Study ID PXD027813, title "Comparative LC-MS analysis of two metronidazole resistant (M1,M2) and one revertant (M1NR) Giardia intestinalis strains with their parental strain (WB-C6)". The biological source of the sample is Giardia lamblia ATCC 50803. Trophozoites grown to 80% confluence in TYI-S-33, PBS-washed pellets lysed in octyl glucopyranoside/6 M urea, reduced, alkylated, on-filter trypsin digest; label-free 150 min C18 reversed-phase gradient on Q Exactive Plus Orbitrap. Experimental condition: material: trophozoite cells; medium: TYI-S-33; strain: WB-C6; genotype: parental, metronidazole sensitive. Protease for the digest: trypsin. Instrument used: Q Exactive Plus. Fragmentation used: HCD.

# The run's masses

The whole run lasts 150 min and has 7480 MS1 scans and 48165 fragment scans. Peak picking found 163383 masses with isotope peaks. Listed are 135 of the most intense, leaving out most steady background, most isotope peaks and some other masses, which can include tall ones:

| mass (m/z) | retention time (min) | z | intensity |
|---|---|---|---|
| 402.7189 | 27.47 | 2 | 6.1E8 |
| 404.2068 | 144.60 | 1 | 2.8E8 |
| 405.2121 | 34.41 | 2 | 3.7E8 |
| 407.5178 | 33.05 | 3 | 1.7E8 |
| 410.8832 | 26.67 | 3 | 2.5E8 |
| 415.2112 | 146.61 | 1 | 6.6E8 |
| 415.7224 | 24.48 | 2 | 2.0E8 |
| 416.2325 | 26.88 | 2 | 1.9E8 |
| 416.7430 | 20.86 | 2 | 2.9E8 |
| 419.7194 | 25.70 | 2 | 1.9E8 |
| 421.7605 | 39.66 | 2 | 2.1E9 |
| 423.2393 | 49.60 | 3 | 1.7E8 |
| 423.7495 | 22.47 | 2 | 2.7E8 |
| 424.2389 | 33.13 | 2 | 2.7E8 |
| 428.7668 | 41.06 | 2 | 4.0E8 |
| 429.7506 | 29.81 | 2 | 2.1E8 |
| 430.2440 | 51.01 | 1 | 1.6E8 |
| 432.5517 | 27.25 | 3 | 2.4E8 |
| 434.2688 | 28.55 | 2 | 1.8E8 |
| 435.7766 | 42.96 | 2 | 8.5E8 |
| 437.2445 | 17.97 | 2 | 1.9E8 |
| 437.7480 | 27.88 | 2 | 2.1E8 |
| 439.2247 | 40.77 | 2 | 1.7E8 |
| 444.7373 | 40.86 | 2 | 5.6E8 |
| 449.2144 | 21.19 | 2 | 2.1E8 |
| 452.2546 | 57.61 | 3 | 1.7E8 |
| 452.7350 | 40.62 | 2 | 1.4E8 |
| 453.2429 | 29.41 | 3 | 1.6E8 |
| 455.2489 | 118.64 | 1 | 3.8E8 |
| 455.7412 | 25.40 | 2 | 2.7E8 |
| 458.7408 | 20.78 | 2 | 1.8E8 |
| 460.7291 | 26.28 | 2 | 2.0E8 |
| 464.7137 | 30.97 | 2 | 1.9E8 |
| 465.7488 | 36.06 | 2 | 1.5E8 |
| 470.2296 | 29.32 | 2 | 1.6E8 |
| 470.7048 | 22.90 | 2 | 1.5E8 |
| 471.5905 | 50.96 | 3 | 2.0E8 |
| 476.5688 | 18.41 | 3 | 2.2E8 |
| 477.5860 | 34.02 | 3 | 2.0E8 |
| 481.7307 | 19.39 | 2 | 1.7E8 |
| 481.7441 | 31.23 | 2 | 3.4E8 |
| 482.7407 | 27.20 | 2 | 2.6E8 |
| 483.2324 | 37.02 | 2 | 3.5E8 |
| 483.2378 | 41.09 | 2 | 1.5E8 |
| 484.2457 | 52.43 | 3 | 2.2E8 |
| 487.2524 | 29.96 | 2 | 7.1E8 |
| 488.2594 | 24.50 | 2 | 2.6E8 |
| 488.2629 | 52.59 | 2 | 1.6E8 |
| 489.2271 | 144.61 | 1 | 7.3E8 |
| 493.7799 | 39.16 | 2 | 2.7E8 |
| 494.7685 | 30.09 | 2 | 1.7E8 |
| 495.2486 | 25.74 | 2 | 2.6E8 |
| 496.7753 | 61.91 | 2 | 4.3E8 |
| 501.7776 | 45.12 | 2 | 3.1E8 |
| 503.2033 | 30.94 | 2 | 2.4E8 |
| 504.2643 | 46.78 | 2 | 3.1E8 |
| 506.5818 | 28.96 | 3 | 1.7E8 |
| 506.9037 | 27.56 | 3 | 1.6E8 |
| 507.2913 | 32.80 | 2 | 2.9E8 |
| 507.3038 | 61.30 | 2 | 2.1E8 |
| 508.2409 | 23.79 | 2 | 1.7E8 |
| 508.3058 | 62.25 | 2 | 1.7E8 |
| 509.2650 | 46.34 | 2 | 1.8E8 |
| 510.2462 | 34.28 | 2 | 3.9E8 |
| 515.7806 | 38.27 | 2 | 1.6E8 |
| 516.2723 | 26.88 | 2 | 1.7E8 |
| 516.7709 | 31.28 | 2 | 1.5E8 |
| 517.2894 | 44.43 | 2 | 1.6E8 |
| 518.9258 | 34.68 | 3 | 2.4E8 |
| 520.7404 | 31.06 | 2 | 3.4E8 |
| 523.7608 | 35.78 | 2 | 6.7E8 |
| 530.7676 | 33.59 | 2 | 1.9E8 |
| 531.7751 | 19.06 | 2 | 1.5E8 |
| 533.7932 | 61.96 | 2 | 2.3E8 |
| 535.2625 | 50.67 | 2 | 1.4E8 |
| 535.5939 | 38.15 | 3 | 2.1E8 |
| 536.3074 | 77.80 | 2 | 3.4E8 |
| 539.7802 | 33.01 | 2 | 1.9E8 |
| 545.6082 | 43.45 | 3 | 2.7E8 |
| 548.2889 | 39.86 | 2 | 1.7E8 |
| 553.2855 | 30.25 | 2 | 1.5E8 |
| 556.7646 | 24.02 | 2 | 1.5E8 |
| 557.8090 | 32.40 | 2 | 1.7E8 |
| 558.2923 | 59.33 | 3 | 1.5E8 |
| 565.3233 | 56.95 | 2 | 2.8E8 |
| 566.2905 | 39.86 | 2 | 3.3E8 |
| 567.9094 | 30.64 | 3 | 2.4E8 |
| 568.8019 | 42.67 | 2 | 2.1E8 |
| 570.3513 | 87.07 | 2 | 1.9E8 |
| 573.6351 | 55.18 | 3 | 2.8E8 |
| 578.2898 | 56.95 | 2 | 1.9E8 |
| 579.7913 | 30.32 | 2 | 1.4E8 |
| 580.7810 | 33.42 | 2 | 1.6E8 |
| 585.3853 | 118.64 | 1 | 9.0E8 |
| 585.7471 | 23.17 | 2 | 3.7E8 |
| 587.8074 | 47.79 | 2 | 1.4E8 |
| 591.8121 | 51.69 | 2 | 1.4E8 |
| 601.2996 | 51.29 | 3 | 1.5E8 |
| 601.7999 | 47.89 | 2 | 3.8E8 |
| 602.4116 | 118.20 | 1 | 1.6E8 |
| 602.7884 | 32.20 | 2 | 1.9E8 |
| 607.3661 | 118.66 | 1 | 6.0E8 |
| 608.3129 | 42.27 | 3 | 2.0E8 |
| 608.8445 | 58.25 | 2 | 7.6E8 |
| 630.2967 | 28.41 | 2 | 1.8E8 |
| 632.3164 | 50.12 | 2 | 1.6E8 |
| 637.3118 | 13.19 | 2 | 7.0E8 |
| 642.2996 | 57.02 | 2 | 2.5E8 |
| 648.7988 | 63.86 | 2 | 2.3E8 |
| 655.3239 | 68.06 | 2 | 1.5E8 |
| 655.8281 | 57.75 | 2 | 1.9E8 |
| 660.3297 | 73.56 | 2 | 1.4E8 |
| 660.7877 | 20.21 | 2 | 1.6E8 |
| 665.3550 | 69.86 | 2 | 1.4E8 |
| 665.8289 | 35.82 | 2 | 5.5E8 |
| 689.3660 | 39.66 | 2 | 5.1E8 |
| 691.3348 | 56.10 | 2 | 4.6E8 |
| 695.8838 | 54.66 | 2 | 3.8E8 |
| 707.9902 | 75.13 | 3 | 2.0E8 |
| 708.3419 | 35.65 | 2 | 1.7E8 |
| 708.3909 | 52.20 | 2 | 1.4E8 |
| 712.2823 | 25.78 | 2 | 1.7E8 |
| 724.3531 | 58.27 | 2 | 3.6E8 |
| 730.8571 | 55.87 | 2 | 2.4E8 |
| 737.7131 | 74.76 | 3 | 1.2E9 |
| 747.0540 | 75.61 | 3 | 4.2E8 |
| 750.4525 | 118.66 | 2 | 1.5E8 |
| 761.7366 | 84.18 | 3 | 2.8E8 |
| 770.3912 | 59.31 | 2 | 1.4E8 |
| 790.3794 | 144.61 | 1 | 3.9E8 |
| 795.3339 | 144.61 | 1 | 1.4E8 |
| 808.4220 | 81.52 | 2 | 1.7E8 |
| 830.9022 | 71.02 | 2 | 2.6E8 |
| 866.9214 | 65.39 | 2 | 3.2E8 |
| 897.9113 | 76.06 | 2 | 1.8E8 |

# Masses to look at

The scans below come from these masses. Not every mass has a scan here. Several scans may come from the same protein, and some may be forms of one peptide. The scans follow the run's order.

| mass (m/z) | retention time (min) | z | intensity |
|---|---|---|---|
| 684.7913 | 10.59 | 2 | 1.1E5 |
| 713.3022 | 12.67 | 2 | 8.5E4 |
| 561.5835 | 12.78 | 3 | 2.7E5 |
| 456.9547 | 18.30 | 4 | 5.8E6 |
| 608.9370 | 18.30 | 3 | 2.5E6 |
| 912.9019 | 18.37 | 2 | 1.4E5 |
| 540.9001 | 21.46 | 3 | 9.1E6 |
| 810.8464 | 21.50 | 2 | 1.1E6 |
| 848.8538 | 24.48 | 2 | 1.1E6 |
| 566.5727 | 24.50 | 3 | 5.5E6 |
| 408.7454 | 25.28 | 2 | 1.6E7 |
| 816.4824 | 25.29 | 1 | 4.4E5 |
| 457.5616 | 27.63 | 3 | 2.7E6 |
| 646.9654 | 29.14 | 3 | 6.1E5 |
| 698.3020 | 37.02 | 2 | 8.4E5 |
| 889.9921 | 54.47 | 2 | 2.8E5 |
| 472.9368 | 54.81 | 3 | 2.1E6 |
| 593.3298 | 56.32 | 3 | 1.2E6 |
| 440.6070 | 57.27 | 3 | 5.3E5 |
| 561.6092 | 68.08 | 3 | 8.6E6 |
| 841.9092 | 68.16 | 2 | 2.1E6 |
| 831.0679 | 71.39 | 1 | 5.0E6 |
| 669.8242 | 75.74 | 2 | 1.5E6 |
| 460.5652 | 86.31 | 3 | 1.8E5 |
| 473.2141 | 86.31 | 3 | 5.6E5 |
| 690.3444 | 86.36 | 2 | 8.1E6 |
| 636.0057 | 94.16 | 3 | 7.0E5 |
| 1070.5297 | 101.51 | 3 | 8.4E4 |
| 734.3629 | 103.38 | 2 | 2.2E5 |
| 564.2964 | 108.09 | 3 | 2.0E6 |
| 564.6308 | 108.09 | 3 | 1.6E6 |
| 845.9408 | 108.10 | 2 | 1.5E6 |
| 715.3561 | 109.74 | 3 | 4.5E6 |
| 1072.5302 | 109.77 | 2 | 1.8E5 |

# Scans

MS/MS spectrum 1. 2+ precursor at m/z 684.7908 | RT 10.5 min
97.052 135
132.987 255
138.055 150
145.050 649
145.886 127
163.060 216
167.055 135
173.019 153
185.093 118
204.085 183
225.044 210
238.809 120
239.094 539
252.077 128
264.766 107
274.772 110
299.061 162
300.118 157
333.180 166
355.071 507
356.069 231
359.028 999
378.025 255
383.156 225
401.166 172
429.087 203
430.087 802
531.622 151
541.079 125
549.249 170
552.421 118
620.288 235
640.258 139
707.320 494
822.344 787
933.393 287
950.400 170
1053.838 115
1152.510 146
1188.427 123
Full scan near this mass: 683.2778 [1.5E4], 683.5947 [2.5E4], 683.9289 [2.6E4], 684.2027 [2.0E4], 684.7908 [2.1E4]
Leading candidate: ESTTQDSASEADK
Posterior probability: 0.99
Peak identities:
300.118,b3-H2O
333.180,y3
401.166,b4-H2O
549.249,y5
620.288,y6
707.320,y7
822.344,y8
933.393,y9-NH3
950.400,y9
1152.510,y11

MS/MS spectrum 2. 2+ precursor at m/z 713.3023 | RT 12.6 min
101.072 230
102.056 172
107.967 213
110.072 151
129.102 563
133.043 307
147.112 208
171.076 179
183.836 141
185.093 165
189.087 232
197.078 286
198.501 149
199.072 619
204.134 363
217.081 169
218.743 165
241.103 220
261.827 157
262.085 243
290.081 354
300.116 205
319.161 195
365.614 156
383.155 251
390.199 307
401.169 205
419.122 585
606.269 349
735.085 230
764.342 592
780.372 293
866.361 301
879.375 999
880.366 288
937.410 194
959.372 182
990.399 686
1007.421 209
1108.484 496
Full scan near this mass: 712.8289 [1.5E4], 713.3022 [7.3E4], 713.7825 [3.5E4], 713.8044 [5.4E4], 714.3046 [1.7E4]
Against scan 1, the neutral mass is about 57.02 Da heavier. Shifted by that mass: that scan's y3 to 390.199, y5 to 606.269, y7 to 764.342, y8 to 879.375, y9 to 1007.421.
Leading candidate: ESTTQDSASEAD[Carbamidomethyl]K
Posterior probability: 0.75
Other possibilities: anything else 0.25
Peak identities:
101.072,imm Q
102.056,a1
129.102,y1-H2O
147.112,y1
189.087,a2
199.072,b2-H2O
217.081,b2
300.116,b3-H2O
319.161,y2
390.199,y3
401.169,b4-H2O
606.269,y5
764.342,y7
879.375,y8
990.399,y9-NH3
1007.421,y9
1108.484,y10

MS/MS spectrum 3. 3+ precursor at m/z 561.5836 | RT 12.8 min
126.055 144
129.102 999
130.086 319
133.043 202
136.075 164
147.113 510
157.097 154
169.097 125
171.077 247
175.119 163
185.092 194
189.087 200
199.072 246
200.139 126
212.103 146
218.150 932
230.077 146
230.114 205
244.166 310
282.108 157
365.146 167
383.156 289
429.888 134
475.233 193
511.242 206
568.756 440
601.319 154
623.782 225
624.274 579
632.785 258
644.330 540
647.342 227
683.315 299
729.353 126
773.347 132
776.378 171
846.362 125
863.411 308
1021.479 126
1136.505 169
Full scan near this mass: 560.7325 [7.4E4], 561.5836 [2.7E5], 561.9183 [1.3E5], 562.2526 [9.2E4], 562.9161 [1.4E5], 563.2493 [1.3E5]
Against scan 1, the neutral mass is about 314.16 Da heavier. Moved by the same mass: that scan's y3 to 647.342 (y6 here), y5 to 863.411 (y8 here), y7 to 1021.479 (y10 here), y8 to 1136.505 (y11 here).
Leading candidate: ESTTQDSASEADKN[Deamidated]AK
Posterior probability: 0.98
Peak identities:
129.102,y1-H2O
130.086,y1-NH3
147.113,y1
189.087,a2
199.072,b2-H2O
200.139,y2-H2O
212.103,TQ-H2O internal
218.150,y2
230.114,TQ internal
511.242,y10++
568.756,y11++
623.782,y12-H2O++
624.274,y12-NH3++
632.785,y12++
647.342,y6
683.315,y13++
776.378,y7
863.411,y8
1021.479,y10
1136.505,y11

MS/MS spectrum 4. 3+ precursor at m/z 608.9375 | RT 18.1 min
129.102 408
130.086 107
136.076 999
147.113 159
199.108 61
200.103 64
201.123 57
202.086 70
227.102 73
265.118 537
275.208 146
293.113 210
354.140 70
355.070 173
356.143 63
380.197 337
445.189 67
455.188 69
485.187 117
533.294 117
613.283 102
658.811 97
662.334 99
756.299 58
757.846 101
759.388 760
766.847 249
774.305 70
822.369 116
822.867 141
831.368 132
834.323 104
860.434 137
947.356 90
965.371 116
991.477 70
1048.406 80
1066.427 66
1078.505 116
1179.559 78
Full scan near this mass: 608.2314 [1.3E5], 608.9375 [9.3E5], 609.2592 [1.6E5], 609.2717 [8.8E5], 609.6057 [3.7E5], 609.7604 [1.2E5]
Leading candidate: YESEHTSMTPEEEKK
Posterior probability: 0.99
Peak identities:
129.102,y1-H2O
130.086,y1-NH3
136.076,imm Y
147.113,y1
199.108,TP internal
227.102,PE internal
265.118,a2
275.208,y2
293.113,b2
354.140,SEH internal
356.143,PEE internal
380.197,y6++
455.188,SEHT internal
485.187,PEEE internal
533.294,y4
613.283,PEEEK internal
658.811,y11++
662.334,y5
757.846,y13-H2O++
759.388,y6
766.847,y13++
822.369,y14-H2O++
822.867,y14-H2O++ 13C
831.368,y14++
834.323,b7
860.434,y7
947.356,b8-H2O
965.371,b8
991.477,y8
1048.406,b9-H2O
1078.505,y9
1179.559,y10

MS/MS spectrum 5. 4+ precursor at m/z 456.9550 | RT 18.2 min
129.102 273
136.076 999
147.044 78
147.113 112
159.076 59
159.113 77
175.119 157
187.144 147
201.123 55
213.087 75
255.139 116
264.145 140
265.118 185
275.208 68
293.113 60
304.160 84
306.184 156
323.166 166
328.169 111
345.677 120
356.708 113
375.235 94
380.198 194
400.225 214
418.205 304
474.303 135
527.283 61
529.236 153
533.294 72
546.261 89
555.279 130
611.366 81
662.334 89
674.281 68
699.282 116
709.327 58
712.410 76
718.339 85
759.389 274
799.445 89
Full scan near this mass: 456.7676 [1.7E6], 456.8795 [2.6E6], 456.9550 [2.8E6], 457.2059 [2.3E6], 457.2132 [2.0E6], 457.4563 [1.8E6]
Same neutral mass as scan 4, in a different charge state and at about the same time. Recurring here: that scan's b2, y1, y2, y4, y5, y6 and y6++.
Leading candidate: YESEHTSMTPEEEKK
Posterior probability: 0.90
Peak identities:
129.102,y1-H2O
136.076,imm Y
147.113,y1
265.118,a2
275.208,y2
293.113,b2
380.198,y6++
533.294,y4
662.334,y5
759.389,y6

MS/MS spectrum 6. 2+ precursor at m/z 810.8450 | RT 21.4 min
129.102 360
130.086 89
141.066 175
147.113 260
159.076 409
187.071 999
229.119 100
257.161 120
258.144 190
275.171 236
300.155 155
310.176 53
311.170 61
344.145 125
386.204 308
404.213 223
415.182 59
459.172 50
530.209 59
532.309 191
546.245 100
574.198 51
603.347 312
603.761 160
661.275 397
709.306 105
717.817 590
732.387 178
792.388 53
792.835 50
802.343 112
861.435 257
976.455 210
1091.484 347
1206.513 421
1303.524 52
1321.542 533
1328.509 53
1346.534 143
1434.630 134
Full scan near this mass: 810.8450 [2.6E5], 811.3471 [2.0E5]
Leading candidate: GELDDDDEEAKEQK
Posterior probability: 0.99
Peak identities:
129.102,y1-H2O
130.086,y1-NH3
147.113,y1
159.076,a2
187.071,b2
229.119,LD internal
257.161,y2-H2O
258.144,y2-NH3
275.171,y2
300.155,b3
344.145,LDD internal
386.204,y3-H2O
404.213,y3
415.182,b4
459.172,LDDD internal
530.209,b5
532.309,y4
546.245,y9++
603.347,y5
603.761,y10++
661.275,y11++
709.306,y12-NH3++
717.817,y12++
732.387,y6
861.435,y7
976.455,y8
1091.484,y9
1206.513,y10
1303.524,y11-H2O
1321.542,y11
1328.509,b12-H2O
1346.534,b12
1434.630,y12

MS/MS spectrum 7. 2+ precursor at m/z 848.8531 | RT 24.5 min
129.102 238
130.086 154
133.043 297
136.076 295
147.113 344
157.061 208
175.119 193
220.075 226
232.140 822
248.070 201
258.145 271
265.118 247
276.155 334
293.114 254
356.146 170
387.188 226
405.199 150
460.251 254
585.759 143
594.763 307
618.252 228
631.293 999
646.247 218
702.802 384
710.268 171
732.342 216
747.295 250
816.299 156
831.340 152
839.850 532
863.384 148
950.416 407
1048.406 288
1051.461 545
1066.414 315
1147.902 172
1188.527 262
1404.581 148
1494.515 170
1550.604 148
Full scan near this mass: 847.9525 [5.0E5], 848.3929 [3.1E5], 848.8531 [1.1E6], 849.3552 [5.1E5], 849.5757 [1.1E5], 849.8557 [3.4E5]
Compared with scan 4, this peptide measures about 128.10 Da lighter. Recurring here: scan 4's b2 and y1. Moved by the same mass: that scan's y4 to 405.199 (y3 here), y6 to 631.293 (y5 here), y7 to 732.342 (y6 here), y8 to 863.384 (y7 here), y9 to 950.416 (y8 here).
Leading candidate: YESEHTSMTPEEEK
Posterior probability: 0.99
Peak identities:
129.102,y1-H2O
130.086,y1-NH3
136.076,imm Y
147.113,y1
258.145,y2-H2O
265.118,a2
276.155,y2
293.114,b2
356.146,PEE internal
387.188,y3-H2O
405.199,y3
585.759,y10-H2O++
594.763,y10++
618.252,a5
631.293,y5
646.247,b5
702.802,y12++
732.342,y6
747.295,b6
839.850,parent-H2O++
863.384,y7
950.416,y8
1048.406,b9-H2O
1051.461,y9
1066.414,b9
1188.527,y10
1404.581,y12
1550.604,b13

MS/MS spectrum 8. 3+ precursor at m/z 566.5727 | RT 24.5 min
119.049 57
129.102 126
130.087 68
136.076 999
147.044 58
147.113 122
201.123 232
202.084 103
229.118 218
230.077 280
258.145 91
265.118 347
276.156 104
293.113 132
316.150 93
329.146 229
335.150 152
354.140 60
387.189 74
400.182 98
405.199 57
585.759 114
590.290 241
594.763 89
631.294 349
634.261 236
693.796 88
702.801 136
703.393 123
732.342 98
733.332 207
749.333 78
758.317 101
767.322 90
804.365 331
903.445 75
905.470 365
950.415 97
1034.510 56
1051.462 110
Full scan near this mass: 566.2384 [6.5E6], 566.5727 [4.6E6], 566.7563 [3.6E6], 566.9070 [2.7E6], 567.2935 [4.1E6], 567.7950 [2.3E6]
Leading candidate: YESEHTSMTPEEEK via the M+1 peak
Posterior probability: 0.99
Peak identities:
129.102,y1-H2O
130.087,y1-NH3
136.076,imm Y
147.113,y1
258.145,y2-H2O
265.118,a2
276.156,y2
293.113,b2
316.150,y5++
354.140,SEH internal
387.189,y3-H2O
405.199,y3
585.759,y10-H2O++
594.763,y10++
631.294,y5
693.796,y12-H2O++
702.801,y12++
732.342,y6
758.317,y13-H2O++
767.322,y13++
950.415,y8
1051.462,y9

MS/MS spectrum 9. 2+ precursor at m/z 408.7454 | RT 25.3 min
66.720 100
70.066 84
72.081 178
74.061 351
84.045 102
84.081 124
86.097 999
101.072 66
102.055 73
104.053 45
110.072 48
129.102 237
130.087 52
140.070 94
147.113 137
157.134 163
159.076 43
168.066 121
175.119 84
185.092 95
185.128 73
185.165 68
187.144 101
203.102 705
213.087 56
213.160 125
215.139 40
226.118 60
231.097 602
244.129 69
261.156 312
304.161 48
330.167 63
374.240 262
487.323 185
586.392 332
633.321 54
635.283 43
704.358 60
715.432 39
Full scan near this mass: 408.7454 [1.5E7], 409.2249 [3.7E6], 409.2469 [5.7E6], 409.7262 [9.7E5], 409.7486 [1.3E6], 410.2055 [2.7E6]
Leading candidate: TEVILNK
Posterior probability: 0.99
Peak identities:
72.081,imm V
74.061,a1
84.045,imm E-H2O
84.081,imm K-NH3
86.097,imm L/I
102.055,imm E
129.102,y1-H2O
130.087,y1-NH3
147.113,y1
185.165,VI-CO internal
203.102,a2
213.087,b2-H2O
213.160,VI internal
231.097,b2
244.129,y2-NH3
261.156,y2
330.167,b3
374.240,y3
487.323,y4
586.392,y5
715.432,y6

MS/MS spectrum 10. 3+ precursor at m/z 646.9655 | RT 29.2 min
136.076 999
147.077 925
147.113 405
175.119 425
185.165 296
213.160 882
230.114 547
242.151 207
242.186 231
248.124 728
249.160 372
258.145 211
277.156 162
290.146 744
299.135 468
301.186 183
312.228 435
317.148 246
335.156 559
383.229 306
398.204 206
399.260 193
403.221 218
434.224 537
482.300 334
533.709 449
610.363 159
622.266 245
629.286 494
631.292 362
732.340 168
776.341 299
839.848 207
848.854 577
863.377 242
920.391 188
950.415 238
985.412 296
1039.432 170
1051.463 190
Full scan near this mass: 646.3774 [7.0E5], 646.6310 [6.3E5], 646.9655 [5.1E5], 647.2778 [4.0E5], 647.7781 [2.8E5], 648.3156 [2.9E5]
Leading candidate: LKYESEHTSMTPEEEK via the M+1 peak
Posterior probability: 0.90
Peak identities:
136.076,imm Y
147.113,y1
242.186,b2
258.145,y2-H2O
631.292,y5
732.340,y6
839.848,y14-H2O++
848.854,y14++
863.377,y7
950.415,y8
1051.463,y9

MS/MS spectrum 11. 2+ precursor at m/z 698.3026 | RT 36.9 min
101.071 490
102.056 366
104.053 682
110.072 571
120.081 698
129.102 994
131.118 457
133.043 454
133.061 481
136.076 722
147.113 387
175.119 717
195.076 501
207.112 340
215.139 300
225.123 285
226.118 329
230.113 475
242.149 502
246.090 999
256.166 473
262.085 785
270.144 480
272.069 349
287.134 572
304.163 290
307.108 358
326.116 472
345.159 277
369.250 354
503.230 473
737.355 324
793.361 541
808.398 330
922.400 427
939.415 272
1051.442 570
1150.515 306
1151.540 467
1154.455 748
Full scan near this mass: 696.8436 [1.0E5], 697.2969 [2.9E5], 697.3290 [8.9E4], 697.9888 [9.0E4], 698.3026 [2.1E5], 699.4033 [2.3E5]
Leading candidate: MNVEEC[Carbamidomethyl]GNSSLR
Posterior probability: 0.90
Peak identities:
102.056,imm E
104.053,imm M
133.043,imm C(cam)
175.119,y1
246.090,b2
345.159,b3
793.361,y7
922.400,y8
1051.442,y9
1150.515,y10

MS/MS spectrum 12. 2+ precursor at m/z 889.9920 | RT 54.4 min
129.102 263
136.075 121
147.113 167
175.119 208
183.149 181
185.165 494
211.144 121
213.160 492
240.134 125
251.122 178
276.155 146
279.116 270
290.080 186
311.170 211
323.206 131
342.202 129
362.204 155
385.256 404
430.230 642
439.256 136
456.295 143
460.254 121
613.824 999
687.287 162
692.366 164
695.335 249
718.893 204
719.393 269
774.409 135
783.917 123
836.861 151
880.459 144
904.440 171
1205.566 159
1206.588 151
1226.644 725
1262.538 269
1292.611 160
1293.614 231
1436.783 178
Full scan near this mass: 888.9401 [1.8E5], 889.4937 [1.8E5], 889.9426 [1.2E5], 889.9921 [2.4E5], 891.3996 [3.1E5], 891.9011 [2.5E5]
Leading candidate: VIEPLPPKPDYGPVEK via the M+1 peak
Posterior probability: 0.99
Peak identities:
129.102,y1-H2O
136.075,imm Y
147.113,y1
183.149,PL-CO internal
185.165,a2
211.144,PL internal
213.160,b2
276.155,y2
323.206,PPK internal
342.202,b3
439.256,b4
613.824,y11++
692.366,y6
718.893,y13++
719.393,y13++ 13C
774.409,y14-H2O++
904.440,y8
1226.644,y11
1436.783,y13

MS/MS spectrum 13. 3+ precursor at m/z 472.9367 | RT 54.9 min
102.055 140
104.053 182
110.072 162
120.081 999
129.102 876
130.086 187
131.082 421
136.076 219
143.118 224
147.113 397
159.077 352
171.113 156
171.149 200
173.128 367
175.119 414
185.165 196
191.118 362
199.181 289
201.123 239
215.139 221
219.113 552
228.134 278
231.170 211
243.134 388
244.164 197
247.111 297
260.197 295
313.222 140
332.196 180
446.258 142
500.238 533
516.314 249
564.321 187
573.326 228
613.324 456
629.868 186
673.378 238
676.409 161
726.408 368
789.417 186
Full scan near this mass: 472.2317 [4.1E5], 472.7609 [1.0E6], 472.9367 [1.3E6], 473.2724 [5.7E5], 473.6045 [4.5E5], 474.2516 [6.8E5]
Leading candidate: ASIEKELEELKK
Posterior probability: 0.90
Peak identities:
102.055,imm E
129.102,y1-H2O
130.086,y1-NH3
131.082,a2
147.113,y1
159.077,b2
244.164,a3
564.321,y9-H2O++
573.326,y9++
629.868,y10++
673.378,y11++

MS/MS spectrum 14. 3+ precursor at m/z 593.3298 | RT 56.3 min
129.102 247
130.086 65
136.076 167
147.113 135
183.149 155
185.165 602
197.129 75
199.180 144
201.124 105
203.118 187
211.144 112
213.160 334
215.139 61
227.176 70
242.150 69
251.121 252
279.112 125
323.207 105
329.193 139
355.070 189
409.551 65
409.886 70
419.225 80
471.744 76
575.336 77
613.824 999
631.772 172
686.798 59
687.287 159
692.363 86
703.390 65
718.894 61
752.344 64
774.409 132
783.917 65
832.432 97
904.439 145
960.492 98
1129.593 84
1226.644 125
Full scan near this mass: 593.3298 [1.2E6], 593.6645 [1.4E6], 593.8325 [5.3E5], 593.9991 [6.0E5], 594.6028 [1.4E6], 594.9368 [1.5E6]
Leading candidate: VIEPLPPKPDYGPVEK
Posterior probability: 0.90
Peak identities:
129.102,y1-H2O
130.086,y1-NH3
136.076,imm Y
147.113,y1
183.149,PL-CO internal
185.165,a2
197.129,PV internal
211.144,PL internal
213.160,b2
323.207,PPK internal
613.824,y11++
692.363,y6
718.894,y13++
774.409,y14-H2O++
904.439,y8
1129.593,y10
1226.644,y11

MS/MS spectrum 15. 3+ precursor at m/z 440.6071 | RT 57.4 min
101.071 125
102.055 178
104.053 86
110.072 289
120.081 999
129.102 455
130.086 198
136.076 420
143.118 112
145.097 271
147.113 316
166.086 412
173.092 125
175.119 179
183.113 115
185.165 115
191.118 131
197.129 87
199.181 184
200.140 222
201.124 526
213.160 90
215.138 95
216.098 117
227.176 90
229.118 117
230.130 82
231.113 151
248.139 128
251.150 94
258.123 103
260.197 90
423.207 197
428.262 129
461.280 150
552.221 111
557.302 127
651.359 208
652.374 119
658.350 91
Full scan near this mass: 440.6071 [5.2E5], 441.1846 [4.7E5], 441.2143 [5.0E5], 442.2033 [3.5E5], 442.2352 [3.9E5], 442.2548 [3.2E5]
Leading candidate: TAIIHITNPVIK
Posterior probability: 0.90
Peak identities:
110.072,imm H
129.102,y1-H2O
130.086,y1-NH3
145.097,a2
147.113,y1
173.092,b2
260.197,y2
461.280,y8++

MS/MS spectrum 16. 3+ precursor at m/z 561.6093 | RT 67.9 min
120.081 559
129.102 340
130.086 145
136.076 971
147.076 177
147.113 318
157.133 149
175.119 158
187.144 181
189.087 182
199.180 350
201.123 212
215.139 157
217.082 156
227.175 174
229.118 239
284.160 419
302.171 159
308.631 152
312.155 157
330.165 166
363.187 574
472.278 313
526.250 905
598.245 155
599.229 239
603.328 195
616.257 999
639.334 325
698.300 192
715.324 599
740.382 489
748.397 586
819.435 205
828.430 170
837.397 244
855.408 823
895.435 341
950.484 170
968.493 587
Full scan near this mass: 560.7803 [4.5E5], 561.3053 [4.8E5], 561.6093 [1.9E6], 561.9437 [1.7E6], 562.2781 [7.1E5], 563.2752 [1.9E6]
Leading candidate: DKENEVLDTLYSEK
Posterior probability: 0.99
Peak identities:
129.102,y1-H2O
130.086,y1-NH3
136.076,imm Y
147.113,y1
187.144,TL-CO internal
189.087,DT-CO internal
201.123,EV-CO internal
215.139,TL internal
217.082,DT internal
229.118,EV internal
308.631,b5++
312.155,LDT-H2O internal
330.165,LDT internal
363.187,y3
526.250,y4
598.245,b5-H2O
599.229,b5-NH3
616.257,b5
639.334,y5
698.300,b6-NH3
715.324,b6
740.382,y6
837.397,y7-H2O
855.408,y7
950.484,y8-H2O
968.493,y8

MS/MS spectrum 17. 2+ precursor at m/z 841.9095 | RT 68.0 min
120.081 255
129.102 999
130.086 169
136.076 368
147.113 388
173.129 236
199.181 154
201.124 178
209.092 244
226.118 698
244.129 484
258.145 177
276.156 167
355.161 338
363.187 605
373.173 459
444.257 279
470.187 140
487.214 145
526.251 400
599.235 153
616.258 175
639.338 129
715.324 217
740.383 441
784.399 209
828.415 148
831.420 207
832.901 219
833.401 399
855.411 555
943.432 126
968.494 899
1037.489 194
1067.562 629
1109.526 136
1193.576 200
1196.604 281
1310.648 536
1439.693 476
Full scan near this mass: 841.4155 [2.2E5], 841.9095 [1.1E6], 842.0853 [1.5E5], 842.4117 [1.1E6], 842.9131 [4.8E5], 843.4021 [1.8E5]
The same neutral mass as scan 16, at another charge and at about the same time. The peaks in common include that scan's b6, y1, y3, y4, y5, y6, y7 and y8.
Leading candidate: DKENEVLDTLYSEK
Posterior probability: 0.99
Peak identities:
129.102,y1-H2O
130.086,y1-NH3
136.076,imm Y
147.113,y1
226.118,b2-H2O
244.129,b2
258.145,y2-H2O
276.156,y2
355.161,b3-H2O
363.187,y3
373.173,b3
470.187,b4-NH3
487.214,b4
526.251,y4
599.235,b5-NH3
616.258,b5
639.338,y5
715.324,b6
740.383,y6
784.399,y13++
828.415,b7
832.901,parent-H2O++
833.401,parent-NH3++
855.411,y7
943.432,b8
968.494,y8
1067.562,y9
1196.604,y10
1310.648,y11
1439.693,y12

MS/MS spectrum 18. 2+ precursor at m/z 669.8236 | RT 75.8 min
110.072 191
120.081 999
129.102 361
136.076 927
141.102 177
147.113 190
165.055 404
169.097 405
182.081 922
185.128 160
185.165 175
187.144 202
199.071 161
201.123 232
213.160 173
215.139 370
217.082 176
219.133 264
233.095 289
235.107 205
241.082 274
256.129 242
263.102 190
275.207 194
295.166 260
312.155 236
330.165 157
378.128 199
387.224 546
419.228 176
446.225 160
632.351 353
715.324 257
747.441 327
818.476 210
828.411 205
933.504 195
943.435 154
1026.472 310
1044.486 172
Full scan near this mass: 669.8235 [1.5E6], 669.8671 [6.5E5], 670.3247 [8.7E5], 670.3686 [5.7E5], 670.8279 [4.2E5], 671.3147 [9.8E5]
Against scan 17, this peptide measures about 344.17 Da lighter. The peaks in common include scan 17's b6, b7 and b8. Moved by the same mass: that scan's y4 to 182.081 (y1 here), y5 to 295.166 (y2 here).
Leading candidate: DKENEVLDTLY
Posterior probability: 0.98
Peak identities:
136.076,imm Y
182.081,y1
295.166,y2
312.155,LDT-H2O internal
330.165,LDT internal
715.324,b6
828.411,b7
943.435,b8
1026.472,b9-H2O
1044.486,b9

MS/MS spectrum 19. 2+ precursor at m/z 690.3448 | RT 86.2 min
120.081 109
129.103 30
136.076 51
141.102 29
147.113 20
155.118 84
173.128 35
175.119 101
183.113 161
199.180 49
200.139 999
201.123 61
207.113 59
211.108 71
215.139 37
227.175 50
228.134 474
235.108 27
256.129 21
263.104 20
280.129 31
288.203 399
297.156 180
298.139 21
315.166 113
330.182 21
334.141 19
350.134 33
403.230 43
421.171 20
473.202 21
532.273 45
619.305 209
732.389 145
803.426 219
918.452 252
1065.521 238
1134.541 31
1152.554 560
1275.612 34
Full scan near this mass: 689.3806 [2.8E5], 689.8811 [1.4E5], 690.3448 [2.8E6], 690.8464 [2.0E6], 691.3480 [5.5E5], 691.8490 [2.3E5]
Leading candidate: NLSFDALSEDLR
Posterior probability: 0.99
Peak identities:
120.081,imm F
173.128,LS-CO internal
175.119,y1
183.113,LS-H2O internal
200.139,a2
201.123,LS internal
207.113,SF-CO internal
211.108,b2-NH3
228.134,b2
235.108,SF internal
263.104,FD internal
288.203,y2
297.156,b3-H2O
298.139,b3-NH3
315.166,b3
334.141,FDA internal
350.134,SFD internal
403.230,y3
421.171,SFDA internal
532.273,y4
619.305,y5
732.389,y6
803.426,y7
918.452,y8
1065.521,y9
1134.541,y10-H2O
1152.554,y10

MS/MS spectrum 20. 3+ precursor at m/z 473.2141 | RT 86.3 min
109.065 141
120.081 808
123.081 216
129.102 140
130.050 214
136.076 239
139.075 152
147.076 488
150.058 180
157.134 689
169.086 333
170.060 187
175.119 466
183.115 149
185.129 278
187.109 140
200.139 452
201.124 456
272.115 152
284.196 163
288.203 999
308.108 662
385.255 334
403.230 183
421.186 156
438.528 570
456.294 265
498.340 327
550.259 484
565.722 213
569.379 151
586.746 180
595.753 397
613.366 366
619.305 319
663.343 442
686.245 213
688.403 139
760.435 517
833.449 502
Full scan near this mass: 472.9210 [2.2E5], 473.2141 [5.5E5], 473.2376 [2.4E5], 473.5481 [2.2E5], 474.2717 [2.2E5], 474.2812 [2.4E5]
Relative to scan 19, the neutral mass is about 37.95 Da heavier. Recurring here: that scan's y1, y2, y3 and y5.
Leading candidate: NLSFDALSEDLR and a calcium ion in place of two protons (+37.947 Da), position not fixed by the fragments
Posterior probability: 0.90
Peak identities:
120.081,imm F
175.119,y1
200.139,a2
288.203,y2
403.230,y3
586.746,y10-H2O++
595.753,y10++
619.305,y5
686.245,b6

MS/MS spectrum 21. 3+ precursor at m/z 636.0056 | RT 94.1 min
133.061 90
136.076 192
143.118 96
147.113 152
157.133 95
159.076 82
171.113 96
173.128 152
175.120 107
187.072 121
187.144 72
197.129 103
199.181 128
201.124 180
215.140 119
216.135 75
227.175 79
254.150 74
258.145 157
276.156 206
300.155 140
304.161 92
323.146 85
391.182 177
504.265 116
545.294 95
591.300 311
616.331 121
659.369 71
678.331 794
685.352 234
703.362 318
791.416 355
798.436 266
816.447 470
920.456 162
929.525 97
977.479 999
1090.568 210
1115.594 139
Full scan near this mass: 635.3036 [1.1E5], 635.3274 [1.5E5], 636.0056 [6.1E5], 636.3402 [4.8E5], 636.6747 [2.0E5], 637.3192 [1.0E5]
Leading candidate: SKETVASIIGEISSLDEK
Posterior probability: 0.99
Peak identities:
143.118,VA-CO internal
147.113,y1
159.076,AS internal
171.113,VA internal
173.128,TV-CO internal
187.072,GE internal
199.181,II-CO internal
201.124,TV internal
216.135,b2
227.175,II internal
258.145,y2-H2O
276.156,y2
300.155,b6-NH3++
391.182,y3
504.265,y4
545.294,b5
591.300,y5
616.331,b6
678.331,y6
685.352,b7-H2O
703.362,b7
791.416,y7
798.436,b8-H2O
816.447,b8
920.456,y8
929.525,b9
977.479,y9
1090.568,y10
1115.594,b11

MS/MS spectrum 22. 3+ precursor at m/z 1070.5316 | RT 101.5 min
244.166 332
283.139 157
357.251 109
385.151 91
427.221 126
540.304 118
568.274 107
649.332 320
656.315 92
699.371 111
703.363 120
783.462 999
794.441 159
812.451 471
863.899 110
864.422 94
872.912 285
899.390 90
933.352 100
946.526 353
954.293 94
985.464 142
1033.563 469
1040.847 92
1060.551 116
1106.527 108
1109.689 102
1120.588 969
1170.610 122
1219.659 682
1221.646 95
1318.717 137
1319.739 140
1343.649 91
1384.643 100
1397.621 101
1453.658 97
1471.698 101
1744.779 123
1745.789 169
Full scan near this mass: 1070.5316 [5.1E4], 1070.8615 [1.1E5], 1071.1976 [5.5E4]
Leading candidate: LIN[Deamidated]GAGATITEQGDESGEFVVSSYPLTDLPK
Posterior probability: 0.75
Other possibilities: anything else 0.25
Peak identities:
244.166,y2
357.251,y3
427.221,PLTD internal
540.304,PLTDL internal
699.371,b8
783.462,y7
794.441,b9-H2O
812.451,b9
946.526,y8
1033.563,y9
1120.588,y10
1170.610,b12
1219.659,y11
1318.717,y12
1471.698,b15
1744.779,b18
1745.789,b18 13C

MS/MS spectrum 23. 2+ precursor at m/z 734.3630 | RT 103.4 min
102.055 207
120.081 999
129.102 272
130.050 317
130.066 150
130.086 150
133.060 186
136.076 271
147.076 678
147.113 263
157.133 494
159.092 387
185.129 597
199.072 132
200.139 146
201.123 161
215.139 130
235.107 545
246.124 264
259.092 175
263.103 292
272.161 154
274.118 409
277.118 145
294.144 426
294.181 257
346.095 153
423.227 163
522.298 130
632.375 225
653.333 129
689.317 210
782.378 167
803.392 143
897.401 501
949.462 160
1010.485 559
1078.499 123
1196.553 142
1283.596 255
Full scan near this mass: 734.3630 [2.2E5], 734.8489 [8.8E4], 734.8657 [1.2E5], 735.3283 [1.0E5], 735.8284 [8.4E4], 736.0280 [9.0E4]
Leading candidate: IASWIDEMVEFK
Posterior probability: 0.99
Peak identities:
102.055,imm E
120.081,imm F
129.102,y1-H2O
130.086,y1-NH3
147.113,y1
157.133,a2
159.092,imm W
185.129,b2
246.124,SW-CO internal
272.161,b3
274.118,SW internal
277.118,EF internal
294.181,y2
423.227,y3
653.333,y5
782.378,y6
897.401,y7
1010.485,y8
1283.596,y10

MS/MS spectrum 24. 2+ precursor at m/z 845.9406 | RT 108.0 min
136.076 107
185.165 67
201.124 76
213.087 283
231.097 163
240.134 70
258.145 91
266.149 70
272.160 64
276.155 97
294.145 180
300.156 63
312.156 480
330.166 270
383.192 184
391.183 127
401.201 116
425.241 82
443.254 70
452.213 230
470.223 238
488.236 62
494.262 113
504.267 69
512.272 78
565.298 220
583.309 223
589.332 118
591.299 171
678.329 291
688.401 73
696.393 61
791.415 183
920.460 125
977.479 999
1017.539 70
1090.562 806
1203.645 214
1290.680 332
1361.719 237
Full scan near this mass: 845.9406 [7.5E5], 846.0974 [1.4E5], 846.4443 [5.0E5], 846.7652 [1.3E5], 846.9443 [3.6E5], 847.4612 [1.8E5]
Compared with scan 21, the neutral mass is about 215.13 Da lighter. Recurring here: scan 21's y3, y4, y5, y6, y7, y8, y9 and y10. Shifted by that mass: that scan's b5 to 330.166 (b3 here), b6 to 401.201 (b4 here), b7 to 488.236 (b5 here).
Leading candidate: ETVASIIGEISSLDEK
Posterior probability: 0.99
Peak identities:
201.124,TV internal
213.087,b2-H2O
231.097,b2
258.145,y2-H2O
272.160,TVA internal
276.155,y2
300.156,IGE internal
312.156,b3-H2O
330.166,b3
383.192,b4-H2O
391.183,y3
401.201,b4
470.223,b5-H2O
488.236,b5
504.267,y4
583.309,b6-H2O
591.299,y5
678.329,y6
696.393,b7-H2O
791.415,y7
920.460,y8
977.479,y9
1090.562,y10
1203.645,y11
1290.680,y12
1361.719,y13

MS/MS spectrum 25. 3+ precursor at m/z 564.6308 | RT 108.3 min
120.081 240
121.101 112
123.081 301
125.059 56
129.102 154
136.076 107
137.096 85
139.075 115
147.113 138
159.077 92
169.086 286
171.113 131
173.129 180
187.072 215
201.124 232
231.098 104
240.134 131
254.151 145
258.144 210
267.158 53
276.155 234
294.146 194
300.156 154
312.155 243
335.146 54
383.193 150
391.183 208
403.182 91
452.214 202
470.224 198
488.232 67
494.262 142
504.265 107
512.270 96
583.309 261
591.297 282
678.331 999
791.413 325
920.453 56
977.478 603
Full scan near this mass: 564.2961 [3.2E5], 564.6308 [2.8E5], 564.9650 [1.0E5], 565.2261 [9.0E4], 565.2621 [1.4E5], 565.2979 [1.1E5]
Leading candidate: ETVASIIGEISSLDEK via the M+1 peak
Posterior probability: 0.99
Peak identities:
129.102,y1-H2O
147.113,y1
159.077,AS internal
171.113,VA internal
173.129,TV-CO internal
187.072,GE internal
201.124,TV internal
231.098,b2
258.144,y2-H2O
276.155,y2
300.156,IGE internal
312.155,b3-H2O
383.193,b4-H2O
391.183,y3
403.182,SSLD internal
452.214,y8-NH3++
470.224,b5-H2O
488.232,b5
504.265,y4
583.309,b6-H2O
591.297,y5
678.331,y6
791.413,y7
920.453,y8
977.478,y9

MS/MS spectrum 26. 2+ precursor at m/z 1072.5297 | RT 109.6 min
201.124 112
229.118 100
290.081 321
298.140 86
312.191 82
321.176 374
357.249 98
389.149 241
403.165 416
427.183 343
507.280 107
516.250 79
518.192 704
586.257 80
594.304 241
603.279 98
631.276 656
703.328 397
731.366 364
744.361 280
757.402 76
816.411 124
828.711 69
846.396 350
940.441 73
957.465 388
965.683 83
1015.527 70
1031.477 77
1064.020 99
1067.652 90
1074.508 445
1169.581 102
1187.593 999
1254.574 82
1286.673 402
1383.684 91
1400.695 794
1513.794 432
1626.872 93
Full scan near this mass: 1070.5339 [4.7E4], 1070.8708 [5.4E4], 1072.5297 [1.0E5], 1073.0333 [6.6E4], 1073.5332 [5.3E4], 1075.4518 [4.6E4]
Leading candidate: DLC[Carbamidomethyl]ELLNVLDIDHSSVSSK
Posterior probability: 0.99
Peak identities:
201.124,a2
229.118,b2
290.081,C[Carbamidomethyl]E internal
321.176,y3
389.149,b3
403.165,LC[Carbamidomethyl]E internal
507.280,y5
516.250,LC[Carbamidomethyl]EL internal
518.192,b4
594.304,y6
603.279,a5
631.276,b5
731.366,y7
744.361,b6
757.402,y14++
846.396,y8
940.441,b8-NH3
957.465,b8
1064.020,parent-NH3++
1074.508,y10
1169.581,y11-H2O
1187.593,y11
1286.673,y12
1383.684,y13-NH3
1400.695,y13
1513.794,y14
1626.872,y15

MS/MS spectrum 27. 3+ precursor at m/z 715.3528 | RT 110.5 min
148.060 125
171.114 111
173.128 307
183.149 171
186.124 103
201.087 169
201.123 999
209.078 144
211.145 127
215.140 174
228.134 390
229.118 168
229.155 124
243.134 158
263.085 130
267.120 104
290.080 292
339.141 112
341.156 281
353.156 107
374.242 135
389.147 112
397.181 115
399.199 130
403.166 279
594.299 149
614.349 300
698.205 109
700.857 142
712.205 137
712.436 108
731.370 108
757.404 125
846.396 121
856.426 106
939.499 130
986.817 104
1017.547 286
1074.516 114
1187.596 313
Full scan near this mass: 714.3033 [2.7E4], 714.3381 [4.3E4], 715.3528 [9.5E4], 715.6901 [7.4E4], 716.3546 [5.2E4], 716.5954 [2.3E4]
The same neutral mass as scan 26, at another charge. Recurring here: that scan's b2, b3, y6, y7, y8, y10, y11 and y14++.
Leading candidate: DLC[Carbamidomethyl]ELLNVLDIDHSSVSSK
Posterior probability: 0.90
Peak identities:
201.123,a2
229.118,b2
389.147,b3
403.166,LC[Carbamidomethyl]E internal
594.299,y6
700.857,y13++
731.370,y7
757.404,y14++
846.396,y8
1074.516,y10
1187.596,y11

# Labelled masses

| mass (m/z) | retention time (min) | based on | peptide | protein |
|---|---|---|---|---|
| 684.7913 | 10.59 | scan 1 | ESTTQDSASEADK | Uncharacterized protein (A8BNT2) |
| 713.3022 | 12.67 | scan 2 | ESTTQDSASEAD[Carbamidomethyl]K (uncertain) | Uncharacterized protein (A8BNT2), if the peptide is right |
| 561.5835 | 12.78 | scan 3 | ESTTQDSASEADKN[Deamidated]AK | Uncharacterized protein (A8BNT2) |
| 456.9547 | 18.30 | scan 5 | YESEHTSMTPEEEKK | Uncharacterized protein (A8BNT2) |
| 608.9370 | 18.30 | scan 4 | YESEHTSMTPEEEKK | Uncharacterized protein (A8BNT2) |
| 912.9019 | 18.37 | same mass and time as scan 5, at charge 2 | YESEHTSMTPEEEKK | Uncharacterized protein (A8BNT2) |
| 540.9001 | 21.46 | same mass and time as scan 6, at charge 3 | GELDDDDEEAKEQK | Uncharacterized protein (A8BNT2) |
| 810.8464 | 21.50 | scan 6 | GELDDDDEEAKEQK | Uncharacterized protein (A8BNT2) |
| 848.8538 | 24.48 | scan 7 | YESEHTSMTPEEEK | Uncharacterized protein (A8BNT2) |
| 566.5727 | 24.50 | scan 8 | YESEHTSMTPEEEK via the M+1 peak | Uncharacterized protein (A8BNT2) |
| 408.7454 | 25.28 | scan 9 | TEVILNK | Uncharacterized protein (A8BNT2) |
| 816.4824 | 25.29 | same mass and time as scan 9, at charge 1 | TEVILNK | Uncharacterized protein (A8BNT2) |
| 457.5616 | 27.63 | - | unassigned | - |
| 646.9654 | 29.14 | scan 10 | LKYESEHTSMTPEEEK via the M+1 peak | Uncharacterized protein (A8BNT2) |
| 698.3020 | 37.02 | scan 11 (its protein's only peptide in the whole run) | MNVEEC[Carbamidomethyl]GNSSLR | Cytochrome b5-like Heme/Steroid binding domain-containing protein (A8BD17) (rests on one peptide) |
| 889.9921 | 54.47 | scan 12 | VIEPLPPKPDYGPVEK via the M+1 peak | Uncharacterized protein (A8BNT2) |
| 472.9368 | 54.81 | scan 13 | ASIEKELEELKK | Uncharacterized protein (A8BNT2) |
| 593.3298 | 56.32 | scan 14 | VIEPLPPKPDYGPVEK | Uncharacterized protein (A8BNT2) |
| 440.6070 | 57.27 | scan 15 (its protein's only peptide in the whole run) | TAIIHITNPVIK | Kinesin light chain protein (A0A644F9M7) (rests on one peptide) |
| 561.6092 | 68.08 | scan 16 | DKENEVLDTLYSEK | Uncharacterized protein (A8BNT2) |
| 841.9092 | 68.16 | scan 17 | DKENEVLDTLYSEK | Uncharacterized protein (A8BNT2) |
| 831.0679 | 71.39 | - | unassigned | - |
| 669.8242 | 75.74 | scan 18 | DKENEVLDTLY | Uncharacterized protein (A8BNT2) |
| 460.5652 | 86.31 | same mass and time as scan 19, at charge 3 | NLSFDALSEDLR | Uncharacterized protein (A8BNT2) |
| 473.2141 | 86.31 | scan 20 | NLSFDALSEDLR with a calcium ion in place of two protons (+37.947 Da); the site is not settled | Uncharacterized protein (A8BNT2) |
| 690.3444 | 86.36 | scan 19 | NLSFDALSEDLR | Uncharacterized protein (A8BNT2) |
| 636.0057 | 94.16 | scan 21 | SKETVASIIGEISSLDEK | Uncharacterized protein (A8BNT2) |
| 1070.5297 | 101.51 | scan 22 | LIN[Deamidated]GAGATITEQGDESGEFVVSSYPLTDLPK (uncertain) | Uncharacterized protein (A8BNT2), if the peptide is right |
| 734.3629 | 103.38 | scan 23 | IASWIDEMVEFK | Uncharacterized protein (A8BNT2) |
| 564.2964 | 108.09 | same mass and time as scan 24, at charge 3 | ETVASIIGEISSLDEK | Uncharacterized protein (A8BNT2) |
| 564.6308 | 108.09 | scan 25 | ETVASIIGEISSLDEK via the M+1 peak | Uncharacterized protein (A8BNT2) |
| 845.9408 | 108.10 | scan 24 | ETVASIIGEISSLDEK | Uncharacterized protein (A8BNT2) |
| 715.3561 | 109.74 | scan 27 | DLC[Carbamidomethyl]ELLNVLDIDHSSVSSK | Uncharacterized protein (A8BNT2) |
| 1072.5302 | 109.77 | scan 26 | DLC[Carbamidomethyl]ELLNVLDIDHSSVSSK | Uncharacterized protein (A8BNT2) |

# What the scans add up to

- Scans 1, 3, 4, 5, 6, 7, 8, 9, 10, 12, 13, 14, 16, 17, 18, 19, 20, 21, 23, 24, 25, 26 and 27: 16 peptides of Uncharacterized protein (GL50803_0017055, A8BNT2). These scans cover residues 65-80, 94-109, 121-138, 141-152, 206-222, 248-259, 304-317, 447-472, 484-497 and 537-548 of its 554 residues. Scans 2 and 22 may belong here too.